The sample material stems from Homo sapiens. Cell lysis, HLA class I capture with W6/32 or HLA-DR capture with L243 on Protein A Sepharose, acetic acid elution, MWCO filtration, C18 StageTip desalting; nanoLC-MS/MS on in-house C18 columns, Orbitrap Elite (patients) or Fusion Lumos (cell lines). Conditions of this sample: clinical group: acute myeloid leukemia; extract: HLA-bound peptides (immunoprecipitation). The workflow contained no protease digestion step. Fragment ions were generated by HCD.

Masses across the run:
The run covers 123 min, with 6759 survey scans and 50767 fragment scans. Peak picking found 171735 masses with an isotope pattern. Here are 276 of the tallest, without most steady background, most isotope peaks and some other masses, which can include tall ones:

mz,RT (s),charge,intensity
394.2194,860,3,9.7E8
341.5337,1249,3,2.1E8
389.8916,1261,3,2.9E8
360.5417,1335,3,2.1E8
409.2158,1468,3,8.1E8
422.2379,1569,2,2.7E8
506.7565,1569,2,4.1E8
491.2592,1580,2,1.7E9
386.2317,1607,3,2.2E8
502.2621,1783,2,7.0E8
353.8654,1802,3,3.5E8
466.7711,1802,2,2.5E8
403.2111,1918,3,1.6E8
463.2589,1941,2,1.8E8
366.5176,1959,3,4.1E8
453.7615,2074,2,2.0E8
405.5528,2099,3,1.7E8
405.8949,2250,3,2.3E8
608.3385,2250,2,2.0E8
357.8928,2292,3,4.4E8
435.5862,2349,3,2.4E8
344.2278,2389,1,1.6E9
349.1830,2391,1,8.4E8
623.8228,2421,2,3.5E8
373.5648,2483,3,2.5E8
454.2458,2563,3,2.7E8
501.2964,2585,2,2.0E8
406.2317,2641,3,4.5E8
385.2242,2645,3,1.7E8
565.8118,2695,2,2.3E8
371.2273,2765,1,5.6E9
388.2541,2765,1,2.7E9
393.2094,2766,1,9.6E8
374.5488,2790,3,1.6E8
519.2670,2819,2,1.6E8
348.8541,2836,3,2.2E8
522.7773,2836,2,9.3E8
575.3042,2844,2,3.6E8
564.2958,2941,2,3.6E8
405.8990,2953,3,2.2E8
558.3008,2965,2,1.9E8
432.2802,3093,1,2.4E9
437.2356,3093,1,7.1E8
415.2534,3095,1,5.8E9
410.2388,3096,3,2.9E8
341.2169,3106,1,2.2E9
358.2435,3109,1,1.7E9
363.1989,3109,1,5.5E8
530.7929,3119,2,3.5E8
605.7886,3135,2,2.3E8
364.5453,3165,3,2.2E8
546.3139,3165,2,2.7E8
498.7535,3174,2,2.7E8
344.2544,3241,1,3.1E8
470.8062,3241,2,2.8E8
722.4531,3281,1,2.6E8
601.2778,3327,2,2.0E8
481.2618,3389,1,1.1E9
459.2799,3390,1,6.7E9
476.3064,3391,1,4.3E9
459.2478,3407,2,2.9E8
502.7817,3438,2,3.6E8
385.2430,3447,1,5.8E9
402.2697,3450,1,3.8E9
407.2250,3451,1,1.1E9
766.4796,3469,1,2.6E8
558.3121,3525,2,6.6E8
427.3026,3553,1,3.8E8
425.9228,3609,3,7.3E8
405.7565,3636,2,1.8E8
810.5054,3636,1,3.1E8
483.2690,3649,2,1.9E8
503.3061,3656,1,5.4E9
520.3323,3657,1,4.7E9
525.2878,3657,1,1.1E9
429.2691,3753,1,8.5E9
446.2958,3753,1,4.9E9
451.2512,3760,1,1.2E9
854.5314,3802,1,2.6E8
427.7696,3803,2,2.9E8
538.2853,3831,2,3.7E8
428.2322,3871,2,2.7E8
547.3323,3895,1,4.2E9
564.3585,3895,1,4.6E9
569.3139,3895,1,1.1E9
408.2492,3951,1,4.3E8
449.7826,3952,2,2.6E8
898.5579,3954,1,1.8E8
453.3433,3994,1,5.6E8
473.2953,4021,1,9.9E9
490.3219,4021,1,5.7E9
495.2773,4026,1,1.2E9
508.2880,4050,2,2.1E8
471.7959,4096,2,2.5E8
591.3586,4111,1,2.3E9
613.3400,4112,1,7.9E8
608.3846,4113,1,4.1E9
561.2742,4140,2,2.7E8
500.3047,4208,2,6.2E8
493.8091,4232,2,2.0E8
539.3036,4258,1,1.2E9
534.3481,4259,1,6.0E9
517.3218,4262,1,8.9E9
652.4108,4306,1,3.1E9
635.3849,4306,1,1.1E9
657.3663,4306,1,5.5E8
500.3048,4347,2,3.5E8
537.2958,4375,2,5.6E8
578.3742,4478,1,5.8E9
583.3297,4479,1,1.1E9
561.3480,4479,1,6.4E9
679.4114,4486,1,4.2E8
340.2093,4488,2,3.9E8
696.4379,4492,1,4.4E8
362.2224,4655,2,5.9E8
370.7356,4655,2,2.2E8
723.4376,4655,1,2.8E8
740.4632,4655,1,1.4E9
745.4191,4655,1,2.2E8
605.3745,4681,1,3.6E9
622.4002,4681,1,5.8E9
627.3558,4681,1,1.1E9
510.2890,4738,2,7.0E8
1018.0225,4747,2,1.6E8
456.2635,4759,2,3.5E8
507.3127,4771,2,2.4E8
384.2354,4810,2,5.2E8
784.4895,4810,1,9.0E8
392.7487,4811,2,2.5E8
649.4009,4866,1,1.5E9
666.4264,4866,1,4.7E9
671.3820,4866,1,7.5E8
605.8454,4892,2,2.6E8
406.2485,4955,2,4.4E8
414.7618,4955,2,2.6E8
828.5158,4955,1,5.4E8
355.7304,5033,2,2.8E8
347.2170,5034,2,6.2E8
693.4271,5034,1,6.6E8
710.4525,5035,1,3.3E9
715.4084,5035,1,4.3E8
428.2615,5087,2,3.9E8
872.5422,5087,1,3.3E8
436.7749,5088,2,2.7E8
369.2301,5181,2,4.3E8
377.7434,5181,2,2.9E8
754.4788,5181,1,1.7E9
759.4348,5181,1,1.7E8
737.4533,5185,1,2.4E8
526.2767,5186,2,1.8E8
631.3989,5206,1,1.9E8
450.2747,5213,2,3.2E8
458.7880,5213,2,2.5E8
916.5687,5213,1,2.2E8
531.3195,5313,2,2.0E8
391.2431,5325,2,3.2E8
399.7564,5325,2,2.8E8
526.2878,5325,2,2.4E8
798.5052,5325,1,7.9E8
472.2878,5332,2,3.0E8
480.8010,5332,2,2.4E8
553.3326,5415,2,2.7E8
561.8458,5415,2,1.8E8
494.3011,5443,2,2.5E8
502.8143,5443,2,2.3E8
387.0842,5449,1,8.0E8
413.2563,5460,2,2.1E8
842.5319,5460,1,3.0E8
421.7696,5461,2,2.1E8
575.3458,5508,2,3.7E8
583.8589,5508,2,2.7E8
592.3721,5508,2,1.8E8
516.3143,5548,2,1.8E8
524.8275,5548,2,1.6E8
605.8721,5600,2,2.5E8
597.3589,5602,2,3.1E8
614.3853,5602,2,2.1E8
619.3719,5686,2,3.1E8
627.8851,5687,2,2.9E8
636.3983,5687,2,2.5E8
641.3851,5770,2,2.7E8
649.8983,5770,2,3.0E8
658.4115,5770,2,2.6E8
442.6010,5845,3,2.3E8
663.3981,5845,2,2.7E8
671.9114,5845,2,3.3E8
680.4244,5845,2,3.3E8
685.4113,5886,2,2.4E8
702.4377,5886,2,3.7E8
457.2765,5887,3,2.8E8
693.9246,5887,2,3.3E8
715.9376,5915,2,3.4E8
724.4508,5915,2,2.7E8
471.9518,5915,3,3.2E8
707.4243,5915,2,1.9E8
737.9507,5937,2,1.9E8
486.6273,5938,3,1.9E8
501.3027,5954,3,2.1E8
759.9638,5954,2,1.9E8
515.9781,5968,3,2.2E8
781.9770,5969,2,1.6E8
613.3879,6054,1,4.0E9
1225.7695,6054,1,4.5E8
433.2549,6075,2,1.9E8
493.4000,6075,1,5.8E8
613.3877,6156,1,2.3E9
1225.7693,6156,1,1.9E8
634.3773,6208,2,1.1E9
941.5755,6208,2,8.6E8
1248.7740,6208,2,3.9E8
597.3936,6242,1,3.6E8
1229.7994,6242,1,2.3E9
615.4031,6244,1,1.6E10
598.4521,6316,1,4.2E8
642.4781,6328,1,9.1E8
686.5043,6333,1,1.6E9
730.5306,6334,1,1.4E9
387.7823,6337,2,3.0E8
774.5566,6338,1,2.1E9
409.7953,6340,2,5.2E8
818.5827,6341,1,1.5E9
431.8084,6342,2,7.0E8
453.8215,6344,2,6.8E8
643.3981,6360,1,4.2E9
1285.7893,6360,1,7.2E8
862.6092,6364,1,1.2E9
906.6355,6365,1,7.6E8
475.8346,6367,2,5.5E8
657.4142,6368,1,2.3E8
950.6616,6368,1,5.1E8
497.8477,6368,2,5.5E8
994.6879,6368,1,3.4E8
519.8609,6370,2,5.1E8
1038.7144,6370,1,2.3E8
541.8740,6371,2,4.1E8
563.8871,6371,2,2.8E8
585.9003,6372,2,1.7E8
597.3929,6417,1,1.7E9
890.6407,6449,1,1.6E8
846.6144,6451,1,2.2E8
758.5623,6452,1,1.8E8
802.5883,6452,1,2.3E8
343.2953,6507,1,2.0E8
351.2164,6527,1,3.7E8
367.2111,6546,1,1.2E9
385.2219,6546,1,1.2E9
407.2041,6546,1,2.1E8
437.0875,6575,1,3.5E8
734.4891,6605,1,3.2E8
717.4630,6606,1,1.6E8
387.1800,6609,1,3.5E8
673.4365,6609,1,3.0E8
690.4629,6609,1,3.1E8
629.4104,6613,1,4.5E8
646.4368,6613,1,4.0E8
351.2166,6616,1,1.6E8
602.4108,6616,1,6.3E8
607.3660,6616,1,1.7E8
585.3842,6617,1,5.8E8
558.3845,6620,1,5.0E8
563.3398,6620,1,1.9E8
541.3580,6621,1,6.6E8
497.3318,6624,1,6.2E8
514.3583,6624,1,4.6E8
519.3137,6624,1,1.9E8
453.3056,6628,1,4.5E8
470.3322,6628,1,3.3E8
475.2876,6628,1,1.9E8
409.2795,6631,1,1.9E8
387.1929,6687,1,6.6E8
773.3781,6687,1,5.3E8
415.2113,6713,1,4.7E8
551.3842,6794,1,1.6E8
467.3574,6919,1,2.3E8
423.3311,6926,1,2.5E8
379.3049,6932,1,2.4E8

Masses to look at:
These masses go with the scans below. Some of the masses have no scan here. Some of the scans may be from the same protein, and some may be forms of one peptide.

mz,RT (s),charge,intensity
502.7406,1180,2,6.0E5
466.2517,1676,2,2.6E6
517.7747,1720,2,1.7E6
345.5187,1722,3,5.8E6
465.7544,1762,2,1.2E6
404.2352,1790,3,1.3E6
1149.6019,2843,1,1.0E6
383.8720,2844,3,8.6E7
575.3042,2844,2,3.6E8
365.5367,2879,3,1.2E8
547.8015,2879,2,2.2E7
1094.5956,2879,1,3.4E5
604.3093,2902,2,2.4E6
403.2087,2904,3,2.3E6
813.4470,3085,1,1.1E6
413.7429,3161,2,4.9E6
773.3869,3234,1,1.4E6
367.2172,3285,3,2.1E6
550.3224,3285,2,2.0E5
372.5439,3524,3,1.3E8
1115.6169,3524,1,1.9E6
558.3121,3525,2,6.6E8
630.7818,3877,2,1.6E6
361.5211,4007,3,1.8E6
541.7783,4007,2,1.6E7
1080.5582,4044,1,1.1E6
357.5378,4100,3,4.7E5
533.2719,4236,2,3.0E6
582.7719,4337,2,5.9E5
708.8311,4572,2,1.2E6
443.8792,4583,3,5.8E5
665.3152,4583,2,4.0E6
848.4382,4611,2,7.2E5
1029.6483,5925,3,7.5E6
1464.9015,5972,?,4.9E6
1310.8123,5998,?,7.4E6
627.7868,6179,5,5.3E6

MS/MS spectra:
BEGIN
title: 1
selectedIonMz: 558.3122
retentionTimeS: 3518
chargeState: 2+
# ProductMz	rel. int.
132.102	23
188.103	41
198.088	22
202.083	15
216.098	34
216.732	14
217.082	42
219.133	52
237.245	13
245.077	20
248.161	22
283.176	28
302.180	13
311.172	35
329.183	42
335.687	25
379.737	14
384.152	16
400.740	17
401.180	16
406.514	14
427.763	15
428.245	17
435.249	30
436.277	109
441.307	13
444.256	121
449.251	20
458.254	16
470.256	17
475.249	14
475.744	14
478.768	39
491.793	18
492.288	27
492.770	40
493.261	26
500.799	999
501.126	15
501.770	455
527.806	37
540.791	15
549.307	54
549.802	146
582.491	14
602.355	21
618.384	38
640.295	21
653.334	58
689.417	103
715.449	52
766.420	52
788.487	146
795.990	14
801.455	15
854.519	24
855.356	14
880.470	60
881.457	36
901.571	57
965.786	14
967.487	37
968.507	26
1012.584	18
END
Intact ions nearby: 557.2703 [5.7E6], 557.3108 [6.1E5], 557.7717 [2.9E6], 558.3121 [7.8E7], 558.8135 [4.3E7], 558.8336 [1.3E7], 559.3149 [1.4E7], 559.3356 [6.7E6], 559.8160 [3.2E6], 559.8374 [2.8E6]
Best candidate: DERLRINSL (prob. 0.99)
Protein: Small ribosomal subunit protein uS14m (MRPS14, O60783)
Ion assignments: 500.799 -> y8^2, 549.802 -> parent-NH3^2, 436.277 -> y7^2, 880.470 -> b7-NH3, 653.334 -> b5-NH3, 549.307 -> parent-H2O^2, 219.133 -> y2, 766.420 -> b6-NH3, 715.449 -> y6, 217.082 -> a2, 492.770 -> b8^2, 967.487 -> b8-NH3, 492.288 -> y8-NH3^2, 335.687 -> b5^2, 854.519 -> y7-NH3, 132.102 -> y1, 602.355 -> y5, 245.077 -> b2, 449.251 -> b7^2, 491.793 -> y8-H2O^2, 428.245 -> y4-H2O, 384.152 -> b3-NH3, 401.180 -> b3, 202.083 -> internal NS, 427.763 -> y7-NH3^2

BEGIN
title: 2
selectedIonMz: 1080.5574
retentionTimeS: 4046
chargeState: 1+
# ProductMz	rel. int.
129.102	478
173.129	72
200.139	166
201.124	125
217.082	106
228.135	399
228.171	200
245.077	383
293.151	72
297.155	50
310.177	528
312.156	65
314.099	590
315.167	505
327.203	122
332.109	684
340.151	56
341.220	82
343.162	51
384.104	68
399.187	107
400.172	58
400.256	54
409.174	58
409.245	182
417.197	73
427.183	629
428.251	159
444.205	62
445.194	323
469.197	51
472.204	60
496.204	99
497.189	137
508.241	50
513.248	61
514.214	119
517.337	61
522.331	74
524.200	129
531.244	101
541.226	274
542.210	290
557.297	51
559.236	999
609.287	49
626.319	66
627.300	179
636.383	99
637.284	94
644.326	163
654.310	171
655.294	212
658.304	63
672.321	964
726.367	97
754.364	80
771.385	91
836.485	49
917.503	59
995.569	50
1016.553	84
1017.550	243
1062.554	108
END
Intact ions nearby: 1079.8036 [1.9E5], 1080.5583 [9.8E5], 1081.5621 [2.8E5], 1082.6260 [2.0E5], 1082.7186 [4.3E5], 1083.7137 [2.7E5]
Best candidate: EDKADLVKY (prob. 0.50); or DQISDIVYK (prob. 0.50)
Protein: Pancreatic secretory granule membrane major glycoprotein GP2 (GP2, P55259), if the peptide is right
Ion assignments (best match): 559.236 -> b5, 672.321 -> b6, 427.183 -> b4-NH3, 310.177 -> y2, 315.167 -> internal DKA, 245.077 -> b2, 542.210 -> b5-NH3, 541.226 -> b5-H2O, 655.294 -> b6-NH3, 228.171 -> internal VK, 409.245 -> y3, 654.310 -> b6-H2O, 200.139 -> internal KA, 644.326 -> a6, 428.251 -> internal KADL, 1062.554 -> parent-H2O, 217.082 -> a2, 531.244 -> a5, 771.385 -> b7, 754.364 -> b7-NH3, 522.331 -> y4, 444.205 -> b4, 836.485 -> y7

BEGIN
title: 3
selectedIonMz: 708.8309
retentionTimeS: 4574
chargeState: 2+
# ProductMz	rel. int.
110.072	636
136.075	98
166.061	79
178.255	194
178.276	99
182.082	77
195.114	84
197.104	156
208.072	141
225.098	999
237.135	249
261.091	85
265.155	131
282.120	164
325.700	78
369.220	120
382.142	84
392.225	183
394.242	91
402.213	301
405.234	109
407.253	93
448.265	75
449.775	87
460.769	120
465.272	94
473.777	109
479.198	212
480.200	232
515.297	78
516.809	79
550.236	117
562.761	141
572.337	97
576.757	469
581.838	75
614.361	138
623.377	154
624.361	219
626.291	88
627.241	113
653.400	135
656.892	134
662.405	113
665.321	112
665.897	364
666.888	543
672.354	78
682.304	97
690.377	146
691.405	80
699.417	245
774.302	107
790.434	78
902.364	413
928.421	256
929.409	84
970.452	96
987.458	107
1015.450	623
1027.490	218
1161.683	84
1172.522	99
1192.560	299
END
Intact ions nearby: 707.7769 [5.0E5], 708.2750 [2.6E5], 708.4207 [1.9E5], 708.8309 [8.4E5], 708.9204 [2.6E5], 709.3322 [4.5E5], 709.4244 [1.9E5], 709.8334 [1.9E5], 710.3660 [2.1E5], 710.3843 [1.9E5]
Best candidate: SHGSEEFQIHVF (prob. 0.99)
Protein: Rab GTPase-activating protein 1-like (RABGAP1L, Q5R372)
Ion assignments: 225.098 -> b2, 110.072 -> immonium H, 1015.450 -> b9, 576.757 -> b10^2, 902.364 -> b8, 402.213 -> y3, 1192.560 -> y10, 237.135 -> internal HV, 282.120 -> b3, 197.104 -> a2, 265.155 -> y2, 627.241 -> b6, 665.321 -> y11^2, 987.458 -> a9, 774.302 -> b7, 626.291 -> b11^2, 515.297 -> y4

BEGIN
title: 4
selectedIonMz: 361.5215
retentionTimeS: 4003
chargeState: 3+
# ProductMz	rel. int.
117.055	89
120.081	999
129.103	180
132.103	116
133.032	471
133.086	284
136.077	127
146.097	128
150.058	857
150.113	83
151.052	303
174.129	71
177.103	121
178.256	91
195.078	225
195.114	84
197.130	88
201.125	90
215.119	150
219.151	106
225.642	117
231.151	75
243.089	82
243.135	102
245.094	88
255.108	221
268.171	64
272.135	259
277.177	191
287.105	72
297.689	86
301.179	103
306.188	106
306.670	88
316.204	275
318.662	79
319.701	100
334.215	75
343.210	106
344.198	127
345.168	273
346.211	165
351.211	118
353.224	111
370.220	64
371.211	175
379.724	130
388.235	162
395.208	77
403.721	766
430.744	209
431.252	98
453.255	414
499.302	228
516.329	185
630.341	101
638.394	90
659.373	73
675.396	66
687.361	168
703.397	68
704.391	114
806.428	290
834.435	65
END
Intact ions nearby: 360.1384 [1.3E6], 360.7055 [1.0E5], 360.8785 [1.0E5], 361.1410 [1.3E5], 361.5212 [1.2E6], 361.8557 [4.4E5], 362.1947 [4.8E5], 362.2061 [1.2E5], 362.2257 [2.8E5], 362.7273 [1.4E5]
Best candidate: DRVKMGFVM (prob. 0.99)
Protein: Reactive oxygen species modulator 1 (ROMO1, P60602)
Ion assignments: 120.081 -> immonium F, 150.058 -> y1, 272.135 -> b2, 499.302 -> b4, 255.108 -> b2-NH3, 371.211 -> b3, 687.361 -> b6, 177.103 -> b3-H2O^2, 343.210 -> a3, 630.341 -> b5, 306.670 -> b5-H2O^2, 834.435 -> b7

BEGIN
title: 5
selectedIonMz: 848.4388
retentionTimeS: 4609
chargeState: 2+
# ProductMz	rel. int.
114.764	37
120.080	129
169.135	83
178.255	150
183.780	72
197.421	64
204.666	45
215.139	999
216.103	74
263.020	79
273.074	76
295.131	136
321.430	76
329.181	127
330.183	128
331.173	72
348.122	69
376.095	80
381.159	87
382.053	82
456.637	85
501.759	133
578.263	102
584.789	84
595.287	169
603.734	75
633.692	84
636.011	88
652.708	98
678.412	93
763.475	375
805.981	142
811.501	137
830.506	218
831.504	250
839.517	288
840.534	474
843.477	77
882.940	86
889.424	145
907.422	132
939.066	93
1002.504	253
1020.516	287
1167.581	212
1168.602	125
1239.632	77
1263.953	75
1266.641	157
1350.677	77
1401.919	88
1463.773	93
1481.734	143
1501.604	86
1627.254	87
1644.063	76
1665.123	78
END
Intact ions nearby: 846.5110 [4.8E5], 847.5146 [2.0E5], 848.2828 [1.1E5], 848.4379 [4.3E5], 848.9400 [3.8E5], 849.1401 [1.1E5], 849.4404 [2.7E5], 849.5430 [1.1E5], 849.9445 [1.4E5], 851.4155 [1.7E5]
Best candidate: TIHQDPQSIFVTNPV (prob. 0.99)
Protein: Ankyrin repeat and KH domain-containing protein 1 (ANKHD1, Q8IWZ3)
Ion assignments: 215.139 -> b2, 1020.516 -> b9, 1002.504 -> b9-H2O, 1167.581 -> b10, 595.287 -> b5, 1266.641 -> b11, 889.424 -> b8-H2O, 1481.734 -> b13, 501.759 -> b9-H2O^2, 907.422 -> b8, 120.080 -> immonium F, 329.181 -> y3, 578.263 -> b5-NH3, 1350.677 -> b12-NH3

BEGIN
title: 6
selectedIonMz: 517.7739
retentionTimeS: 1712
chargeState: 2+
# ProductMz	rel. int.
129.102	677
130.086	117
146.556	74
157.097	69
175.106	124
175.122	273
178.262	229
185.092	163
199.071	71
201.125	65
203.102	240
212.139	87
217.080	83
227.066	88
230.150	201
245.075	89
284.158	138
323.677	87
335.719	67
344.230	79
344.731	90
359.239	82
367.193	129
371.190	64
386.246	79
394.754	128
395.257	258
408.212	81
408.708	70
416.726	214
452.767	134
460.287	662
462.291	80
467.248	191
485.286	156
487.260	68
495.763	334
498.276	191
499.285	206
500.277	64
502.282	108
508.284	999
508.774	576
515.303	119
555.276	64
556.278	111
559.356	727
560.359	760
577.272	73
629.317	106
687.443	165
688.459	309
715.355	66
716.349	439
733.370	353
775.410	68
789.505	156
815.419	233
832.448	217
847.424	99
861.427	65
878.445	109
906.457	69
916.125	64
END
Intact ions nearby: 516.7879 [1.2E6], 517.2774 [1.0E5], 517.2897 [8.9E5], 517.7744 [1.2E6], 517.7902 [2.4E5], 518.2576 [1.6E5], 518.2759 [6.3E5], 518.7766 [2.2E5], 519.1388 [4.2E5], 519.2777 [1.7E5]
Best candidate: TTVSMPRSR (prob. 0.99)
Protein: Histone-lysine N-methyltransferase NSD2 (NSD2, O96028)
Ion assignments: 508.774 -> parent-H2O^2, 716.349 -> y6-NH3, 733.370 -> y6, 175.122 -> y1, 203.102 -> b2, 815.419 -> y7-NH3, 832.448 -> y7, 416.726 -> y7^2, 498.276 -> y4-NH3, 467.248 -> y8^2, 185.092 -> b2-H2O, 284.158 -> b3-H2O, 367.193 -> y6^2, 175.106 -> a2, 515.303 -> y4, 629.317 -> y5-NH3, 323.677 -> y5^2, 408.212 -> y7-NH3^2, 715.355 -> y6-H2O, 371.190 -> b4-H2O

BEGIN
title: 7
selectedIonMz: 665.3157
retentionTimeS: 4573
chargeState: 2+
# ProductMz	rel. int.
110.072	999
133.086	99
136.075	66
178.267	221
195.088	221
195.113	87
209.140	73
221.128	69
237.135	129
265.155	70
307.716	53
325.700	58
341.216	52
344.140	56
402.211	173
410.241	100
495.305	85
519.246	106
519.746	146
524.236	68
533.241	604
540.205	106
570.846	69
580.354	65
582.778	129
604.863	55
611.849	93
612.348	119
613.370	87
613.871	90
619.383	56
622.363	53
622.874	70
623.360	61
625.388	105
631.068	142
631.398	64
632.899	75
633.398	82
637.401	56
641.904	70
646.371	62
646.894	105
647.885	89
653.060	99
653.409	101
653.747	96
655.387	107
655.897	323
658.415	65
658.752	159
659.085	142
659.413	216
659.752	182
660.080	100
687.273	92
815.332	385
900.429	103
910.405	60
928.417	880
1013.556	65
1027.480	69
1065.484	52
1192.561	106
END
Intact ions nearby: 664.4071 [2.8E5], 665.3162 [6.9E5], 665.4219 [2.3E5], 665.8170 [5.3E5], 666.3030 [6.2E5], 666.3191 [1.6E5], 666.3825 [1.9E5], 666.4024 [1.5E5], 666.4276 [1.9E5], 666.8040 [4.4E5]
Relative to scan 3, this peptide measures about 87.03 Da lighter. Recurring here: scan 3's y2, y3 and y10. Moved by the same mass: that scan's b3 to 195.088 (b2 here), b6 to 540.205 (b5 here), b7 to 687.273 (b6 here), b8 to 815.332 (b7 here), b9 to 928.417 (b8 here).
Best candidate: HGSEEFQIHVF (prob. 0.99)
Protein: Rab GTPase-activating protein 1-like (RABGAP1L, Q5R372)
Ion assignments: 110.072 -> immonium H, 928.417 -> b8, 533.241 -> b9^2, 815.332 -> b7, 195.088 -> b2, 402.211 -> y3, 237.135 -> internal HV, 582.778 -> b10^2, 1192.561 -> y10, 540.205 -> b5, 687.273 -> b6, 209.140 -> internal HV-CO, 265.155 -> y2, 524.236 -> b9-H2O^2, 910.405 -> b8-H2O, 344.140 -> b6^2, 1065.484 -> b9

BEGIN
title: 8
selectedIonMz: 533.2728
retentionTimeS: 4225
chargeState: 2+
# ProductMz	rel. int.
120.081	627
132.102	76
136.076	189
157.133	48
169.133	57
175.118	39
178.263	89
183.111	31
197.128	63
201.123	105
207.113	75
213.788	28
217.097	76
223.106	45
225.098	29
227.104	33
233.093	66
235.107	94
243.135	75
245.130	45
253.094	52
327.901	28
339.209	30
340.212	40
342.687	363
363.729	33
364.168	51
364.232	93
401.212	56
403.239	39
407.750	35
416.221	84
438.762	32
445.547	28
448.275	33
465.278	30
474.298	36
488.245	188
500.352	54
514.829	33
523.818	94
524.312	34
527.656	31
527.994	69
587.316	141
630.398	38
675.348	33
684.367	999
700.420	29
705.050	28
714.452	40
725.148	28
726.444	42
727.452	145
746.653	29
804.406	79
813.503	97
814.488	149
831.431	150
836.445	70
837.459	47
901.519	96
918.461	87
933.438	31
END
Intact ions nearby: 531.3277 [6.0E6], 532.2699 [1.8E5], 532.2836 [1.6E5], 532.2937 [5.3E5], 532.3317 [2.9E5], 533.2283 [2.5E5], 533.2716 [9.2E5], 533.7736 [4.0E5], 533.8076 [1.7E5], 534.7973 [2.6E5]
Best candidate: FSFPVSPER (prob. 0.99)
Protein: Dapper homolog 3 (DACT3, Q96B18)
Ion assignments: 684.367 -> y6, 120.081 -> immonium F, 342.687 -> y6^2, 488.245 -> y4, 831.431 -> y7, 587.316 -> y5, 235.107 -> b2, 918.461 -> y8, 416.221 -> y7^2, 217.097 -> b2-H2O, 207.113 -> a2, 197.128 -> internal PV, 169.133 -> internal PV-CO, 401.212 -> y3, 364.168 -> b3-H2O, 245.130 -> internal FP, 175.118 -> y1, 227.104 -> internal PE

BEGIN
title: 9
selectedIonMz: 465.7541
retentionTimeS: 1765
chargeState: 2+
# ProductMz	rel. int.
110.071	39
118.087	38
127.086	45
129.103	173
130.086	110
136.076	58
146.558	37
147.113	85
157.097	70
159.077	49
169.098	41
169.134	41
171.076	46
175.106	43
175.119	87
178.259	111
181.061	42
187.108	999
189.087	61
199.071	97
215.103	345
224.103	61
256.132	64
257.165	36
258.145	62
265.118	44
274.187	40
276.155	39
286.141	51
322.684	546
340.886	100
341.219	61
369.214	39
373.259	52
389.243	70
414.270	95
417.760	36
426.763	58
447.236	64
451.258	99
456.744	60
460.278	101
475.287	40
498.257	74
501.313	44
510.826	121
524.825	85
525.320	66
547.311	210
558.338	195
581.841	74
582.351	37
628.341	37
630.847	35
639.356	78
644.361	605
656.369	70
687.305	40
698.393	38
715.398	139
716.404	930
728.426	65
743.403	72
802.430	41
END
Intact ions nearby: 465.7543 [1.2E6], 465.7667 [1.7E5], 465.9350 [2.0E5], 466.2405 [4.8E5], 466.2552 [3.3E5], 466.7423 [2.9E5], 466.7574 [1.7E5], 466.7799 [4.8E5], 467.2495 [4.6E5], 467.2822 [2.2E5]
Best candidate: DVASGQVVR (prob. 0.99)
Protein: WD repeat domain-containing protein 83 (WDR83, Q9BRX9)
Ion assignments: 187.108 -> a2, 716.404 -> y7, 215.103 -> b2, 558.338 -> y5, 175.119 -> y1, 258.145 -> a3, 456.744 -> parent-H2O^2, 373.259 -> y3, 286.141 -> b3, 501.313 -> y4, 274.187 -> y2, 698.393 -> y7-H2O, 628.341 -> y6-NH3, 257.165 -> y2-NH3
Probable co-eluting peptide: ESAPSALEK, charge 2, m/z 466.24; its peaks: 147.113 -> y1, 276.155 -> y2, 389.243 -> y3, 460.278 -> y4, 547.311 -> y5, 644.361 -> y6, 715.398 -> y7, 802.430 -> y8

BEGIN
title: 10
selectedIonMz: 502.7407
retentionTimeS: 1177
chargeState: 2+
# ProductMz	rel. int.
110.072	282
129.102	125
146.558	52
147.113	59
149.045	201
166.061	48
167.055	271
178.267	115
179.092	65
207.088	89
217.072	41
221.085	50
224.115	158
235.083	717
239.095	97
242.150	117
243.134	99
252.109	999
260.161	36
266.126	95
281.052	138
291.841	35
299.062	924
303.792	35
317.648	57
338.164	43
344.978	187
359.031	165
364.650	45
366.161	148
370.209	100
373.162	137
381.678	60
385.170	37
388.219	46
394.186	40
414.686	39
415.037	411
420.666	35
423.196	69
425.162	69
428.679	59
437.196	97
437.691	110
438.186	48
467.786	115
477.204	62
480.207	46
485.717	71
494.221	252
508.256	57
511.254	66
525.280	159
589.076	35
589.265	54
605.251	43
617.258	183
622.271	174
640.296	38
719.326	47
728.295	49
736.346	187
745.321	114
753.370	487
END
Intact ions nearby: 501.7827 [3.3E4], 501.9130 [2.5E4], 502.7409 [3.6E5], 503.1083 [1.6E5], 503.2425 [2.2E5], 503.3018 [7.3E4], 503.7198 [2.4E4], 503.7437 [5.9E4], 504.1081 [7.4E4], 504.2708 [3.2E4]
Best candidate: NHPMHQQL (prob. 0.99)
Protein: Ankyrin repeat and KH domain-containing protein 1 (ANKHD1, Q8IWZ3)
Ion assignments: 252.109 -> b2, 235.083 -> b2-NH3, 753.370 -> y6, 110.072 -> immonium H, 494.221 -> parent-NH3^2, 736.346 -> y6-NH3, 617.258 -> b5, 525.280 -> y4, 224.115 -> a2, 366.161 -> internal HPM, 373.162 -> b6^2, 242.150 -> y2-H2O, 745.321 -> b6, 370.209 -> y3-H2O, 243.134 -> y2-NH3, 437.196 -> b7^2, 266.126 -> internal HQ, 428.679 -> b7-NH3^2, 508.256 -> y4-NH3, 589.265 -> a5, 728.295 -> b6-NH3, 480.207 -> b4, 388.219 -> y3, 364.650 -> b6-NH3^2, 394.186 -> internal HQQ, 260.161 -> y2

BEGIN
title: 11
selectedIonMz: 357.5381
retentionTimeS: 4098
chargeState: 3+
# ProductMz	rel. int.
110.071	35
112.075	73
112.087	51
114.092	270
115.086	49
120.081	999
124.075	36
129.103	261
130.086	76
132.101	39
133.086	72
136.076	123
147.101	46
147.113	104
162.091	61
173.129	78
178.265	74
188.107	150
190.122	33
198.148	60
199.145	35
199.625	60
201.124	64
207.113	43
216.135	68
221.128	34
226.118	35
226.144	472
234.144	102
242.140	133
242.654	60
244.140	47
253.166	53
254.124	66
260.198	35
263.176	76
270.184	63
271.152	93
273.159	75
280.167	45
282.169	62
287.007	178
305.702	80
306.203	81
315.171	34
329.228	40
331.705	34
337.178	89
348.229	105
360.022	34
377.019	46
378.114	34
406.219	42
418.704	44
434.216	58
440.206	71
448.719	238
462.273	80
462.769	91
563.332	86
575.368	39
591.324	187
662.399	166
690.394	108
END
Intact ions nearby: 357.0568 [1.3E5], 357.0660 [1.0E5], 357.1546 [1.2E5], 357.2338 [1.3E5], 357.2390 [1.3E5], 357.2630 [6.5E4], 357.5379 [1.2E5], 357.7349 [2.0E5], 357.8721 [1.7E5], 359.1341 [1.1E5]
Best candidate: not identified

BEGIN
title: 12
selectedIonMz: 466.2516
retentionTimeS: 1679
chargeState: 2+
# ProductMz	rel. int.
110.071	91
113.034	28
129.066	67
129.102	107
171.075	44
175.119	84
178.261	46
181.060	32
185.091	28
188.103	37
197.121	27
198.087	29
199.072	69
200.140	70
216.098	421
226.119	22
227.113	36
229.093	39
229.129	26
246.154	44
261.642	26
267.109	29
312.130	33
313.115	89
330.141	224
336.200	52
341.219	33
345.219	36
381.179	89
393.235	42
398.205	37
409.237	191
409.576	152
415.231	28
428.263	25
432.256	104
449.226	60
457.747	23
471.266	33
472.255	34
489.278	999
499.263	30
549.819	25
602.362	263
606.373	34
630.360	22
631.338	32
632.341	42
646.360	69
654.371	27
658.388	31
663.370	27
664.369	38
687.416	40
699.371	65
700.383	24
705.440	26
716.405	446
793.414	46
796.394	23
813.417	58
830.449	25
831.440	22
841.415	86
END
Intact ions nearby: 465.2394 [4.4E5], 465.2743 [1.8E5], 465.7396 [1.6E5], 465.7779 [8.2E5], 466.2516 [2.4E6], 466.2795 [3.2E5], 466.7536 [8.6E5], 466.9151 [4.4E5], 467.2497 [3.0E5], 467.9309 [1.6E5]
Best candidate: TNNIGSVAR (prob. 0.99)
Protein: Pantothenate kinase 3 (PANK3, Q9H999)
Ion assignments: 489.278 -> y5, 716.405 -> y7, 216.098 -> b2, 602.362 -> y6, 330.141 -> b3, 432.256 -> y4, 313.115 -> b3-NH3, 175.119 -> y1, 199.072 -> b2-NH3, 813.417 -> y8-NH3, 246.154 -> y2, 229.093 -> internal NN, 188.103 -> a2, 472.255 -> y5-NH3, 471.266 -> y5-H2O, 312.130 -> b3-H2O, 198.087 -> b2-H2O, 415.231 -> y4-NH3, 229.129 -> y2-NH3, 830.449 -> y8

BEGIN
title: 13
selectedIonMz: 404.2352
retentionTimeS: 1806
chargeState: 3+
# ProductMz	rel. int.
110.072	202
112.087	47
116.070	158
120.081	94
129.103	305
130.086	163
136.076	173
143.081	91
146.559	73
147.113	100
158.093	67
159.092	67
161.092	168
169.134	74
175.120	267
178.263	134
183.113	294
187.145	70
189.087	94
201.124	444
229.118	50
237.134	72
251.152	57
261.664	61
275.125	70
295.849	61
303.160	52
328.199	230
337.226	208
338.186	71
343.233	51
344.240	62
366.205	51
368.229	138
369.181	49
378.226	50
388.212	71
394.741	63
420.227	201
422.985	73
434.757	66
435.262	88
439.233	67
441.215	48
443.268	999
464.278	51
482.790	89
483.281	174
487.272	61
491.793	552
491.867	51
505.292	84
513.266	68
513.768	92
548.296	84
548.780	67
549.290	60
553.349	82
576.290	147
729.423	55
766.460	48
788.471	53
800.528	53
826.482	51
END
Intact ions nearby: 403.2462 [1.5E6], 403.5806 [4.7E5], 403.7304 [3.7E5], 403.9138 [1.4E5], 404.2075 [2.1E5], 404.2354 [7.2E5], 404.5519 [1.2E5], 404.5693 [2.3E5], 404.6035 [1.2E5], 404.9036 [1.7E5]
Best candidate: EVPPDLTKRR (prob. 0.99)
Protein: THO complex subunit 2 (THOC2, Q8NI27)
Ion assignments: 443.268 -> y7^2, 491.793 -> y8^2, 201.124 -> a2, 175.120 -> y1, 328.199 -> y8^3, 337.226 -> y5^2, 483.281 -> y8-NH3^2, 482.790 -> y8-H2O^2, 158.093 -> y1-NH3, 434.757 -> y7-NH3^2, 394.741 -> y6^2, 295.849 -> y7^3, 788.471 -> y6, 343.233 -> internal LTK, 229.118 -> b2, 112.087 -> immonium R-NH3

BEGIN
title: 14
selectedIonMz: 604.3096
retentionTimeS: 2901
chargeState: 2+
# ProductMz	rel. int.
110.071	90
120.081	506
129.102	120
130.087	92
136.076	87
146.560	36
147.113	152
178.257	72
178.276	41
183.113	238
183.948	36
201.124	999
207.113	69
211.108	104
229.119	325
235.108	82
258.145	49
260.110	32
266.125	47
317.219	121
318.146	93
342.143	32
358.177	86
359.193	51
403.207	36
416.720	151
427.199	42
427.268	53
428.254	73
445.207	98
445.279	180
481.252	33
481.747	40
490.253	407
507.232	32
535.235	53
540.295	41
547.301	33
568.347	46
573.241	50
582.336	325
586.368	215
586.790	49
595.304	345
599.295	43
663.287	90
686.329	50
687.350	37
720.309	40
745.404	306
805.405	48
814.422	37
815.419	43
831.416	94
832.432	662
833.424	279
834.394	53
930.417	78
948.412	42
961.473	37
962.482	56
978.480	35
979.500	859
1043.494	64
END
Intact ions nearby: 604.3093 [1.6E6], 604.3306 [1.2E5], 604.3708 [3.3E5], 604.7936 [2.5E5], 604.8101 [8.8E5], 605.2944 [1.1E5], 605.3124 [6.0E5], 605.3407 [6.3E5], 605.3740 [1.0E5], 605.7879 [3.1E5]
Best candidate: EVFSYHQGLK (prob. 0.99)
Protein: Phenylalanine--tRNA ligase alpha subunit (FARSA, Q9Y285)
Ion assignments: 201.124 -> a2, 979.500 -> y8, 832.432 -> y7, 120.081 -> immonium F, 490.253 -> y8^2, 595.304 -> parent-H2O^2, 229.119 -> b2, 582.336 -> y5, 745.404 -> y6, 445.279 -> y4, 147.113 -> y1, 416.720 -> y7^2, 317.219 -> y3, 129.102 -> y1-H2O, 211.108 -> b2-H2O, 445.207 -> b4-H2O, 130.087 -> y1-NH3, 110.071 -> immonium H, 136.076 -> immonium Y, 358.177 -> b3-H2O, 235.108 -> internal FS, 930.417 -> b8-H2O, 428.254 -> y4-NH3, 207.113 -> internal FS-CO, 1043.494 -> b9-H2O, 962.482 -> y8-NH3, 427.268 -> y4-H2O, 266.125 -> internal HQ, 814.422 -> y7-H2O, 481.252 -> y8-H2O^2

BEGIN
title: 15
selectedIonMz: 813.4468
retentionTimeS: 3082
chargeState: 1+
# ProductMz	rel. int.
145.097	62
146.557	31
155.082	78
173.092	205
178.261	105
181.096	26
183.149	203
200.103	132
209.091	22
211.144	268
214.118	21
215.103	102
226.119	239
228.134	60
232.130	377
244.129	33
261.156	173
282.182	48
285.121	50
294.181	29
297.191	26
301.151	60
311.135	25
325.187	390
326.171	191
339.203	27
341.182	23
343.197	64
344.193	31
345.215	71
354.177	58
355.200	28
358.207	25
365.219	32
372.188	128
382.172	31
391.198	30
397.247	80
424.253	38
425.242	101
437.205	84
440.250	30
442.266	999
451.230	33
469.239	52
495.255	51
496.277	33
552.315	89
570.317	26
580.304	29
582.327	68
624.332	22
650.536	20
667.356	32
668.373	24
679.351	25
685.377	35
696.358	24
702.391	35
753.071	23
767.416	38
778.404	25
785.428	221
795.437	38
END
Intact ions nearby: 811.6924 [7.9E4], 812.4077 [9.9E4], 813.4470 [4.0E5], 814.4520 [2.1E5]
Best candidate: ATAQPLNV (prob. 0.99)
Protein: Homeodomain-interacting protein kinase 1 (HIPK1, Q86Z02)
Ion assignments: 442.266 -> y4, 325.187 -> internal PLN, 232.130 -> y2, 211.144 -> internal PL, 226.119 -> internal QP, 173.092 -> b2, 183.149 -> internal PL-CO, 200.103 -> internal AQ, 372.188 -> b4, 425.242 -> y4-NH3, 345.215 -> y3, 582.327 -> b6, 145.097 -> a2, 301.151 -> internal TAQ, 228.134 -> internal LN, 354.177 -> b4-H2O, 469.239 -> b5, 795.437 -> parent-H2O, 424.253 -> y4-H2O, 244.129 -> b3, 451.230 -> b5-H2O, 344.193 -> a4, 339.203 -> internal QPL, 624.332 -> y6-NH3, 214.118 -> y2-H2O

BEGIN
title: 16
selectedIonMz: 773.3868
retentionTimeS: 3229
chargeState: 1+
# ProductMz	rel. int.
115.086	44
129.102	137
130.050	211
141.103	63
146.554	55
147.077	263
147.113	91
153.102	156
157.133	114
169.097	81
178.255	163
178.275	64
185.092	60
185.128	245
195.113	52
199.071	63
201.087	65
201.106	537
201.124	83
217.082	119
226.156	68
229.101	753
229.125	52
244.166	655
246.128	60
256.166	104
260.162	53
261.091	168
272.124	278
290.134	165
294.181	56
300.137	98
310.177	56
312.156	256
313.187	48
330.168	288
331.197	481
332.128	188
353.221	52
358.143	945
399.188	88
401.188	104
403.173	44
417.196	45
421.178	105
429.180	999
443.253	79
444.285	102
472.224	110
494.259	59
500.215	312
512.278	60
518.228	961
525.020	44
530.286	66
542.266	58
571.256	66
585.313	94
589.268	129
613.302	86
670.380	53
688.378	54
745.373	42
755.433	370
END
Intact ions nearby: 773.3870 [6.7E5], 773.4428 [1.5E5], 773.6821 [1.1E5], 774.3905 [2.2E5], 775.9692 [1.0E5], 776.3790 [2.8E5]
Best candidate: ALAPMEAA (prob. 0.90)
Protein: Solute carrier family 25 member 3 (SLC25A3, Q00325)
Ion assignments: 429.180 -> internal APME, 518.228 -> y5, 358.143 -> internal PME, 500.215 -> y5-H2O, 272.124 -> y3-H2O, 185.128 -> b2, 332.128 -> internal MEA, 290.134 -> y3, 589.268 -> y6, 157.133 -> a2, 421.178 -> y4, 256.166 -> b3, 300.137 -> internal APM, 613.302 -> b6, 571.256 -> y6-H2O, 353.221 -> b4

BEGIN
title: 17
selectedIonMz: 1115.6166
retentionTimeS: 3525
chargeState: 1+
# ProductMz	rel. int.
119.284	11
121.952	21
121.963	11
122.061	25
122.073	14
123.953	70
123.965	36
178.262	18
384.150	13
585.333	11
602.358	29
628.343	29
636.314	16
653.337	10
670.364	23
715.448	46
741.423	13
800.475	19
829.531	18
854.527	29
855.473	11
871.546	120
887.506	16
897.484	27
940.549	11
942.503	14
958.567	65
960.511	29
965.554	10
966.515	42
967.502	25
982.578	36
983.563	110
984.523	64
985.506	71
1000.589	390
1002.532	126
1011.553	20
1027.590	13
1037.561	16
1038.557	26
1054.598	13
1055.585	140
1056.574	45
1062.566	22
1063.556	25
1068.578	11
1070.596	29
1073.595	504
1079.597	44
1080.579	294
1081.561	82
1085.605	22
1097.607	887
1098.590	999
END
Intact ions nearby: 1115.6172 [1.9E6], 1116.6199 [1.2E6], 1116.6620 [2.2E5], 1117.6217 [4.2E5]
Best candidate: DERLRINSL (prob. 0.99)
Protein: Small ribosomal subunit protein uS14m (MRPS14, O60783)
Ion assignments: 1098.590 -> parent-NH3, 1097.607 -> parent-H2O, 1000.589 -> y8, 871.546 -> y7, 983.563 -> y8-NH3, 984.523 -> b8, 715.448 -> y6, 966.515 -> b8-H2O, 982.578 -> y8-H2O, 602.358 -> y5, 854.527 -> y7-NH3, 897.484 -> b7, 967.502 -> b8-NH3, 670.364 -> b5, 585.333 -> y5-NH3, 653.337 -> b5-NH3

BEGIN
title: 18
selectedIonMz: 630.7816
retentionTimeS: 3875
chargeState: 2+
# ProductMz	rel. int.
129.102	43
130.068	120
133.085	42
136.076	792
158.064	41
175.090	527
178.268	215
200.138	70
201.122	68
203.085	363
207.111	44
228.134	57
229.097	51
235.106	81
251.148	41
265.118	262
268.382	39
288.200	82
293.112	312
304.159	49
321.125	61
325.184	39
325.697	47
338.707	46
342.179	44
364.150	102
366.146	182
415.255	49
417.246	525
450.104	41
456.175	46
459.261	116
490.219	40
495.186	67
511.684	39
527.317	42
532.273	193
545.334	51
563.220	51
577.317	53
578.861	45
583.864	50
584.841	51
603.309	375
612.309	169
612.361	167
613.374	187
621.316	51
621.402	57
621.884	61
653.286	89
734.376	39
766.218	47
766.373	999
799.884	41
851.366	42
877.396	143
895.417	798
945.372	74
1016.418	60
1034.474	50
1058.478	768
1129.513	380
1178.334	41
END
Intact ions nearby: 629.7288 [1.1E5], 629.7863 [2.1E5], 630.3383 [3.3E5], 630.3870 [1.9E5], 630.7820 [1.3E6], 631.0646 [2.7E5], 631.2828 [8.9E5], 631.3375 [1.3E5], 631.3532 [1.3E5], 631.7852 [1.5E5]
Best candidate: MAYEYADERL (prob. 0.99)
Protein: Small ribosomal subunit protein uS14m (MRPS14, O60783)
Ion assignments: 766.373 -> y6, 895.417 -> y7, 136.076 -> immonium Y, 1058.478 -> y8, 175.090 -> a2, 417.246 -> y3, 1129.513 -> y9, 603.309 -> y5, 203.085 -> b2, 293.112 -> internal YE, 265.118 -> internal YE-CO, 532.273 -> y4, 366.146 -> b3, 877.396 -> y7-H2O, 364.150 -> internal AYE, 288.200 -> y2, 235.106 -> internal AY, 495.186 -> b4, 456.175 -> internal YEY, 207.111 -> internal AY-CO

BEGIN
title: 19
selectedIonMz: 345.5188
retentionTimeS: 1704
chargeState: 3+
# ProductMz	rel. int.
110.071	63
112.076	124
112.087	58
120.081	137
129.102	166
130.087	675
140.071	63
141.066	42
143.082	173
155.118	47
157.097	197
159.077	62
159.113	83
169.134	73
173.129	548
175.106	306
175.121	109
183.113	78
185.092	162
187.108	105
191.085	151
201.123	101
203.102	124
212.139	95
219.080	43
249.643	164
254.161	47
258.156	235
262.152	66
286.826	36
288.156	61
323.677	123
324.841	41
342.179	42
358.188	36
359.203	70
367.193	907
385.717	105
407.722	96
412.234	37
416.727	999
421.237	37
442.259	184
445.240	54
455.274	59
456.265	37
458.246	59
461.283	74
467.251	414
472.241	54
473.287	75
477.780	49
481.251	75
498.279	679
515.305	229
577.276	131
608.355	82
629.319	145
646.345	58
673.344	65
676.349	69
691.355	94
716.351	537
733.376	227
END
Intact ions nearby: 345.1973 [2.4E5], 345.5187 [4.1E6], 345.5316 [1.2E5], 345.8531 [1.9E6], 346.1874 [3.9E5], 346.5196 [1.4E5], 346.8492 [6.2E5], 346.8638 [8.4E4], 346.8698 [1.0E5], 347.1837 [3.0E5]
Same neutral mass as scan 6, at another charge and at about the same time. The peaks in common include that scan's b2, y1, y4, y5^2, y6, y6^2, y7^2 and y8^2.
Best candidate: TTVSMPRSR (prob. 0.99)
Protein: Histone-lysine N-methyltransferase NSD2 (NSD2, O96028)
Ion assignments: 416.727 -> y7^2, 367.193 -> y6^2, 498.279 -> y4-NH3, 173.129 -> internal TV-CO, 716.351 -> y6-NH3, 467.251 -> y8^2, 175.106 -> a2, 258.156 -> y4^2, 515.305 -> y4, 733.376 -> y6, 249.643 -> y4-NH3^2, 185.092 -> b2-H2O, 191.085 -> internal SM-CO, 629.319 -> y5-NH3, 203.102 -> b2, 323.677 -> y5^2, 175.121 -> y1, 187.108 -> internal VS, 201.123 -> internal TV, 407.722 -> y7-H2O^2, 159.113 -> internal VS-CO, 183.113 -> internal TV-H2O, 262.152 -> y2, 288.156 -> internal TVS, 458.246 -> y8-H2O^2, 112.087 -> immonium R-NH3, 646.345 -> y5, 254.161 -> internal PR, 219.080 -> internal SM, 358.188 -> y6-H2O^2

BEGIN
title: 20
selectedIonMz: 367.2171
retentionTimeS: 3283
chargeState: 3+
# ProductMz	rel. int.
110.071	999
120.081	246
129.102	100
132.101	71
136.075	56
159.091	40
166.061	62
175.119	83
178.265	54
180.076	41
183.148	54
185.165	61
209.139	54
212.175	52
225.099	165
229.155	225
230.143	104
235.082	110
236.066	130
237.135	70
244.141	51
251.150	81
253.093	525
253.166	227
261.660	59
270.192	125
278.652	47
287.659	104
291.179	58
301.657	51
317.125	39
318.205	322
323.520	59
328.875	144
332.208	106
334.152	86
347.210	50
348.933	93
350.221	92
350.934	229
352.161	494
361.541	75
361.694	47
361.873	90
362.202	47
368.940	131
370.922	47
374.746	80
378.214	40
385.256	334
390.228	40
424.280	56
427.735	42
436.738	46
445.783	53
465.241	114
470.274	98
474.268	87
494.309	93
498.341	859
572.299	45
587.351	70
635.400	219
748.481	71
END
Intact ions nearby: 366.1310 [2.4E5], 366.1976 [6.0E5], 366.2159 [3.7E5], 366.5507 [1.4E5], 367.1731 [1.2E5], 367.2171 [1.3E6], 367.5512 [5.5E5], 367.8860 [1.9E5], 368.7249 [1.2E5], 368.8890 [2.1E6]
Best candidate: DHVLHLRPL (prob. 0.99)
Protein: Nucleolar protein 6 (NOL6, Q9H6R4)
Ion assignments: 110.071 -> immonium H, 498.341 -> y4, 253.093 -> b2, 352.161 -> b3, 385.256 -> y3, 318.205 -> y5^2, 229.155 -> y2, 635.400 -> y5, 225.099 -> a2, 328.875 -> y8^3, 270.192 -> internal LR, 465.241 -> b4, 235.082 -> b2-H2O, 350.221 -> internal HVL, 361.873 -> parent-NH3^3 M+1, 334.152 -> b3-H2O, 251.150 -> internal LH, 374.746 -> y6^2, 361.541 -> parent-NH3^3, 132.101 -> y1, 748.481 -> y6, 237.135 -> internal HV, 424.280 -> y7^2, 209.139 -> internal HV-CO, 301.657 -> b5^2, 427.735 -> b7-NH3^2

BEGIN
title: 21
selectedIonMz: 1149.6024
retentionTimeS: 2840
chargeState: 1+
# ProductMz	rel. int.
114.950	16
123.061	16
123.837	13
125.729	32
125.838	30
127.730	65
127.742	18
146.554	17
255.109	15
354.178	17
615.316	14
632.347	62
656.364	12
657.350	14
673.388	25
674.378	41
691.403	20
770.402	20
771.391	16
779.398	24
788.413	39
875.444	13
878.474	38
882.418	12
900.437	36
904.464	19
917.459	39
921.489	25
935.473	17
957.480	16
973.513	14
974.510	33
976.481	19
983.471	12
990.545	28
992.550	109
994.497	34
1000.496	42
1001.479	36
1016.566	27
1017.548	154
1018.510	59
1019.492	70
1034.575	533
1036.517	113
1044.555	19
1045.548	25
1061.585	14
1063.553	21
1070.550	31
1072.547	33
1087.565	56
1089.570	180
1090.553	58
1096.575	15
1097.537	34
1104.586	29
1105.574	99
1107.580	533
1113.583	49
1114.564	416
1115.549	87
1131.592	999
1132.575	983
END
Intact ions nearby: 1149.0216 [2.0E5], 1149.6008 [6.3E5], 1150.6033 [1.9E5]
Best candidate: DRVFRNETL (prob. 0.99)
Protein: Phenylalanine--tRNA ligase alpha subunit (FARSA, Q9Y285)
Ion assignments: 1131.592 -> parent-H2O, 1132.575 -> parent-NH3, 1034.575 -> y8, 1017.548 -> y8-NH3, 632.347 -> y5, 1018.510 -> b8, 1000.496 -> b8-H2O, 674.378 -> b5, 788.413 -> b6, 917.459 -> b7, 878.474 -> y7, 900.437 -> b7-NH3, 1001.479 -> b8-NH3, 1016.566 -> y8-H2O, 779.398 -> y6, 770.402 -> b6-H2O, 771.391 -> b6-NH3, 657.350 -> b5-NH3, 615.316 -> y5-NH3, 656.364 -> b5-H2O

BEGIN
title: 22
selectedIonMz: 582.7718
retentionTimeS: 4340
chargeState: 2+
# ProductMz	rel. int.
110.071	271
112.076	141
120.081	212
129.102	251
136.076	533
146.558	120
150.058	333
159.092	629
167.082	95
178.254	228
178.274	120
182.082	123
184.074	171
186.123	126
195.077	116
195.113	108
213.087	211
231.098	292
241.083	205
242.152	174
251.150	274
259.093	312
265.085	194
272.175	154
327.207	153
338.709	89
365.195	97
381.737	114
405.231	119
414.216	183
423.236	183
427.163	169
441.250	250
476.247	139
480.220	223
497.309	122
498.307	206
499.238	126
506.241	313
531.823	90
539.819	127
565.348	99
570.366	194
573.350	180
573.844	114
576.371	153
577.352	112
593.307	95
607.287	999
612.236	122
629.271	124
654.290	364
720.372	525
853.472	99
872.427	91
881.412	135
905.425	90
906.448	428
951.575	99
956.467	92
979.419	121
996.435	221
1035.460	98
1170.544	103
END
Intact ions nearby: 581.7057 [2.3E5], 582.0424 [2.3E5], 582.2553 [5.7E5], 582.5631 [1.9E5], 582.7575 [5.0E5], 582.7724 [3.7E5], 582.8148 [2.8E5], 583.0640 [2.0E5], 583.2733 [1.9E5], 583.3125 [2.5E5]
Best candidate: EEWLTAERM (prob. 0.99)
Protein: Ubiquitin carboxyl-terminal hydrolase 9X (USP9X, Q93008) (or a close relative)
Ion assignments: 607.287 -> y5, 159.092 -> immonium W, 720.372 -> y6, 906.448 -> y7, 150.058 -> y1, 506.241 -> y4, 259.093 -> b2, 231.098 -> a2, 241.083 -> b2-H2O, 427.163 -> b3-H2O, 499.238 -> b8-H2O^2

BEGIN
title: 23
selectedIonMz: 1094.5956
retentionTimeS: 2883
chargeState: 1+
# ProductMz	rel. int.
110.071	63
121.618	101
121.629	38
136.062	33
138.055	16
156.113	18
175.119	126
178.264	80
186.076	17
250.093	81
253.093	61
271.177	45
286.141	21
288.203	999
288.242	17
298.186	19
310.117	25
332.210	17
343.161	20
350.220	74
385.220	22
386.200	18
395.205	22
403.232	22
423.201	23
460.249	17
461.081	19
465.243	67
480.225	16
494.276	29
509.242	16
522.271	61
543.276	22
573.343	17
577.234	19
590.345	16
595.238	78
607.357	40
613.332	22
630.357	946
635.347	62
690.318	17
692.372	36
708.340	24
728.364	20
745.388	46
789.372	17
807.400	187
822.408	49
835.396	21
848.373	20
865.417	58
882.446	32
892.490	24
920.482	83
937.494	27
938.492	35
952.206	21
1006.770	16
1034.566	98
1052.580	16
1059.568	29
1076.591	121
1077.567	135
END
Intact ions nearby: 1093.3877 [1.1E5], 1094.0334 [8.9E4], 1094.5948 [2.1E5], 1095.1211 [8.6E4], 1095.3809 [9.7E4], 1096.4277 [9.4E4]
Best candidate: LVHDGLGDLR (prob. 0.99)
Protein: Solute carrier family 25 member 3 (SLC25A3, Q00325)
Ion assignments: 288.203 -> y2, 630.357 -> y6, 807.400 -> b8, 1077.567 -> parent-NH3, 175.119 -> y1, 1076.591 -> parent-H2O, 920.482 -> b9, 350.220 -> b3, 465.243 -> b4, 110.071 -> immonium H, 635.347 -> b6, 522.271 -> b5, 253.093 -> internal HD, 865.417 -> y8-NH3, 745.388 -> y7, 607.357 -> a6, 692.372 -> b7, 882.446 -> y8, 494.276 -> a5, 310.117 -> internal HDG, 892.490 -> a9, 423.201 -> internal HDGL, 403.232 -> y3, 613.332 -> y6-NH3, 385.220 -> y3-H2O, 286.141 -> internal DGL, 728.364 -> y7-NH3, 343.161 -> internal DGLG, 573.343 -> y5, 460.249 -> y4

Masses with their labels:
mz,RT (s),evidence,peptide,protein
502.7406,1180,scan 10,NHPMHQQL,ANKHD1
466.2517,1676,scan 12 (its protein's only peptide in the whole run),TNNIGSVAR,PANK3 (rests on one peptide)
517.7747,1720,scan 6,TTVSMPRSR,NSD2
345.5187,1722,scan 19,TTVSMPRSR,NSD2
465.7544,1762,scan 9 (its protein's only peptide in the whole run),DVASGQVVR,WDR83 (rests on one peptide)
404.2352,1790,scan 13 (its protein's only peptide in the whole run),EVPPDLTKRR,THOC2 (rests on one peptide)
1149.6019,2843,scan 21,DRVFRNETL,FARSA
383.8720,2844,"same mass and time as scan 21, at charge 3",DRVFRNETL,FARSA
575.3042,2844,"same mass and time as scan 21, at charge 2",DRVFRNETL,FARSA
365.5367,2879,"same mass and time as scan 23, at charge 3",LVHDGLGDLR,SLC25A3
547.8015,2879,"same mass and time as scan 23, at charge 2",LVHDGLGDLR,SLC25A3
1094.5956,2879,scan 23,LVHDGLGDLR,SLC25A3
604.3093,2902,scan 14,EVFSYHQGLK,FARSA
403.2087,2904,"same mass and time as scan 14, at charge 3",EVFSYHQGLK,FARSA
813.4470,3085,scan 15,ATAQPLNV,HIPK1
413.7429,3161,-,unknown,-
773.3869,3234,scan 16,ALAPMEAA,SLC25A3
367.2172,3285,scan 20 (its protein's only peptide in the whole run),DHVLHLRPL,NOL6 (rests on one peptide)
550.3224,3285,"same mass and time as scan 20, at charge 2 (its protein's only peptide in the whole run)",DHVLHLRPL,NOL6 (rests on one peptide)
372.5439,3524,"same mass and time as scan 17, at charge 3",DERLRINSL,MRPS14
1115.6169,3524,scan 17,DERLRINSL,MRPS14
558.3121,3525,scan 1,DERLRINSL,MRPS14
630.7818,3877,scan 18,MAYEYADERL,MRPS14
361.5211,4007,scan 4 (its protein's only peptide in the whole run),DRVKMGFVM,ROMO1 (rests on one peptide)
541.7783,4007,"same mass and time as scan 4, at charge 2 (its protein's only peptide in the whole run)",DRVKMGFVM,ROMO1 (rests on one peptide)
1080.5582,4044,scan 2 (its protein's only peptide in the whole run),EDKADLVKY (only a guess),"GP2, if the peptide is right (rests on one peptide)"
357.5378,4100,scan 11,unknown,-
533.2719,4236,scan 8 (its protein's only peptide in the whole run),FSFPVSPER,DACT3 (rests on one peptide)
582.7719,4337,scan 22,EEWLTAERM,USP9X (or a close relative)
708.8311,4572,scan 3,SHGSEEFQIHVF,RABGAP1L
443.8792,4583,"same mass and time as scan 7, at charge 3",HGSEEFQIHVF,RABGAP1L
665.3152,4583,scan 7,HGSEEFQIHVF,RABGAP1L
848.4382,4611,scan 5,TIHQDPQSIFVTNPV,ANKHD1
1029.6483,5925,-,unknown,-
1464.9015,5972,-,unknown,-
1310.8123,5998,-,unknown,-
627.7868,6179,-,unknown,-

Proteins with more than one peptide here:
- Scans 1, 17 and 18: 2 peptides of Small ribosomal subunit protein uS14m (MRPS14, O60783). These scans cover residues 43-57 of its 128 residues.
- Scans 3 and 7: 2 peptides of Rab GTPase-activating protein 1-like (RABGAP1L, Q5R372). These scans cover residues 221-232 of its 815 residues.
- Scans 5 and 10: 2 peptides of Ankyrin repeat and KH domain-containing protein 1 (ANKHD1, Q8IWZ3). These scans cover residues 2151-2165 and 2422-2429 of its 2542 residues.
- Scans 14 and 21: 2 peptides of Phenylalanine--tRNA ligase alpha subunit (FARSA, Q9Y285). These scans cover residues 354-362 and 418-427 of its 508 residues.
- Scans 16 and 23: 2 peptides of Solute carrier family 25 member 3 (SLC25A3, Q00325). These scans cover residues 21-30 and 179-186 of its 362 residues.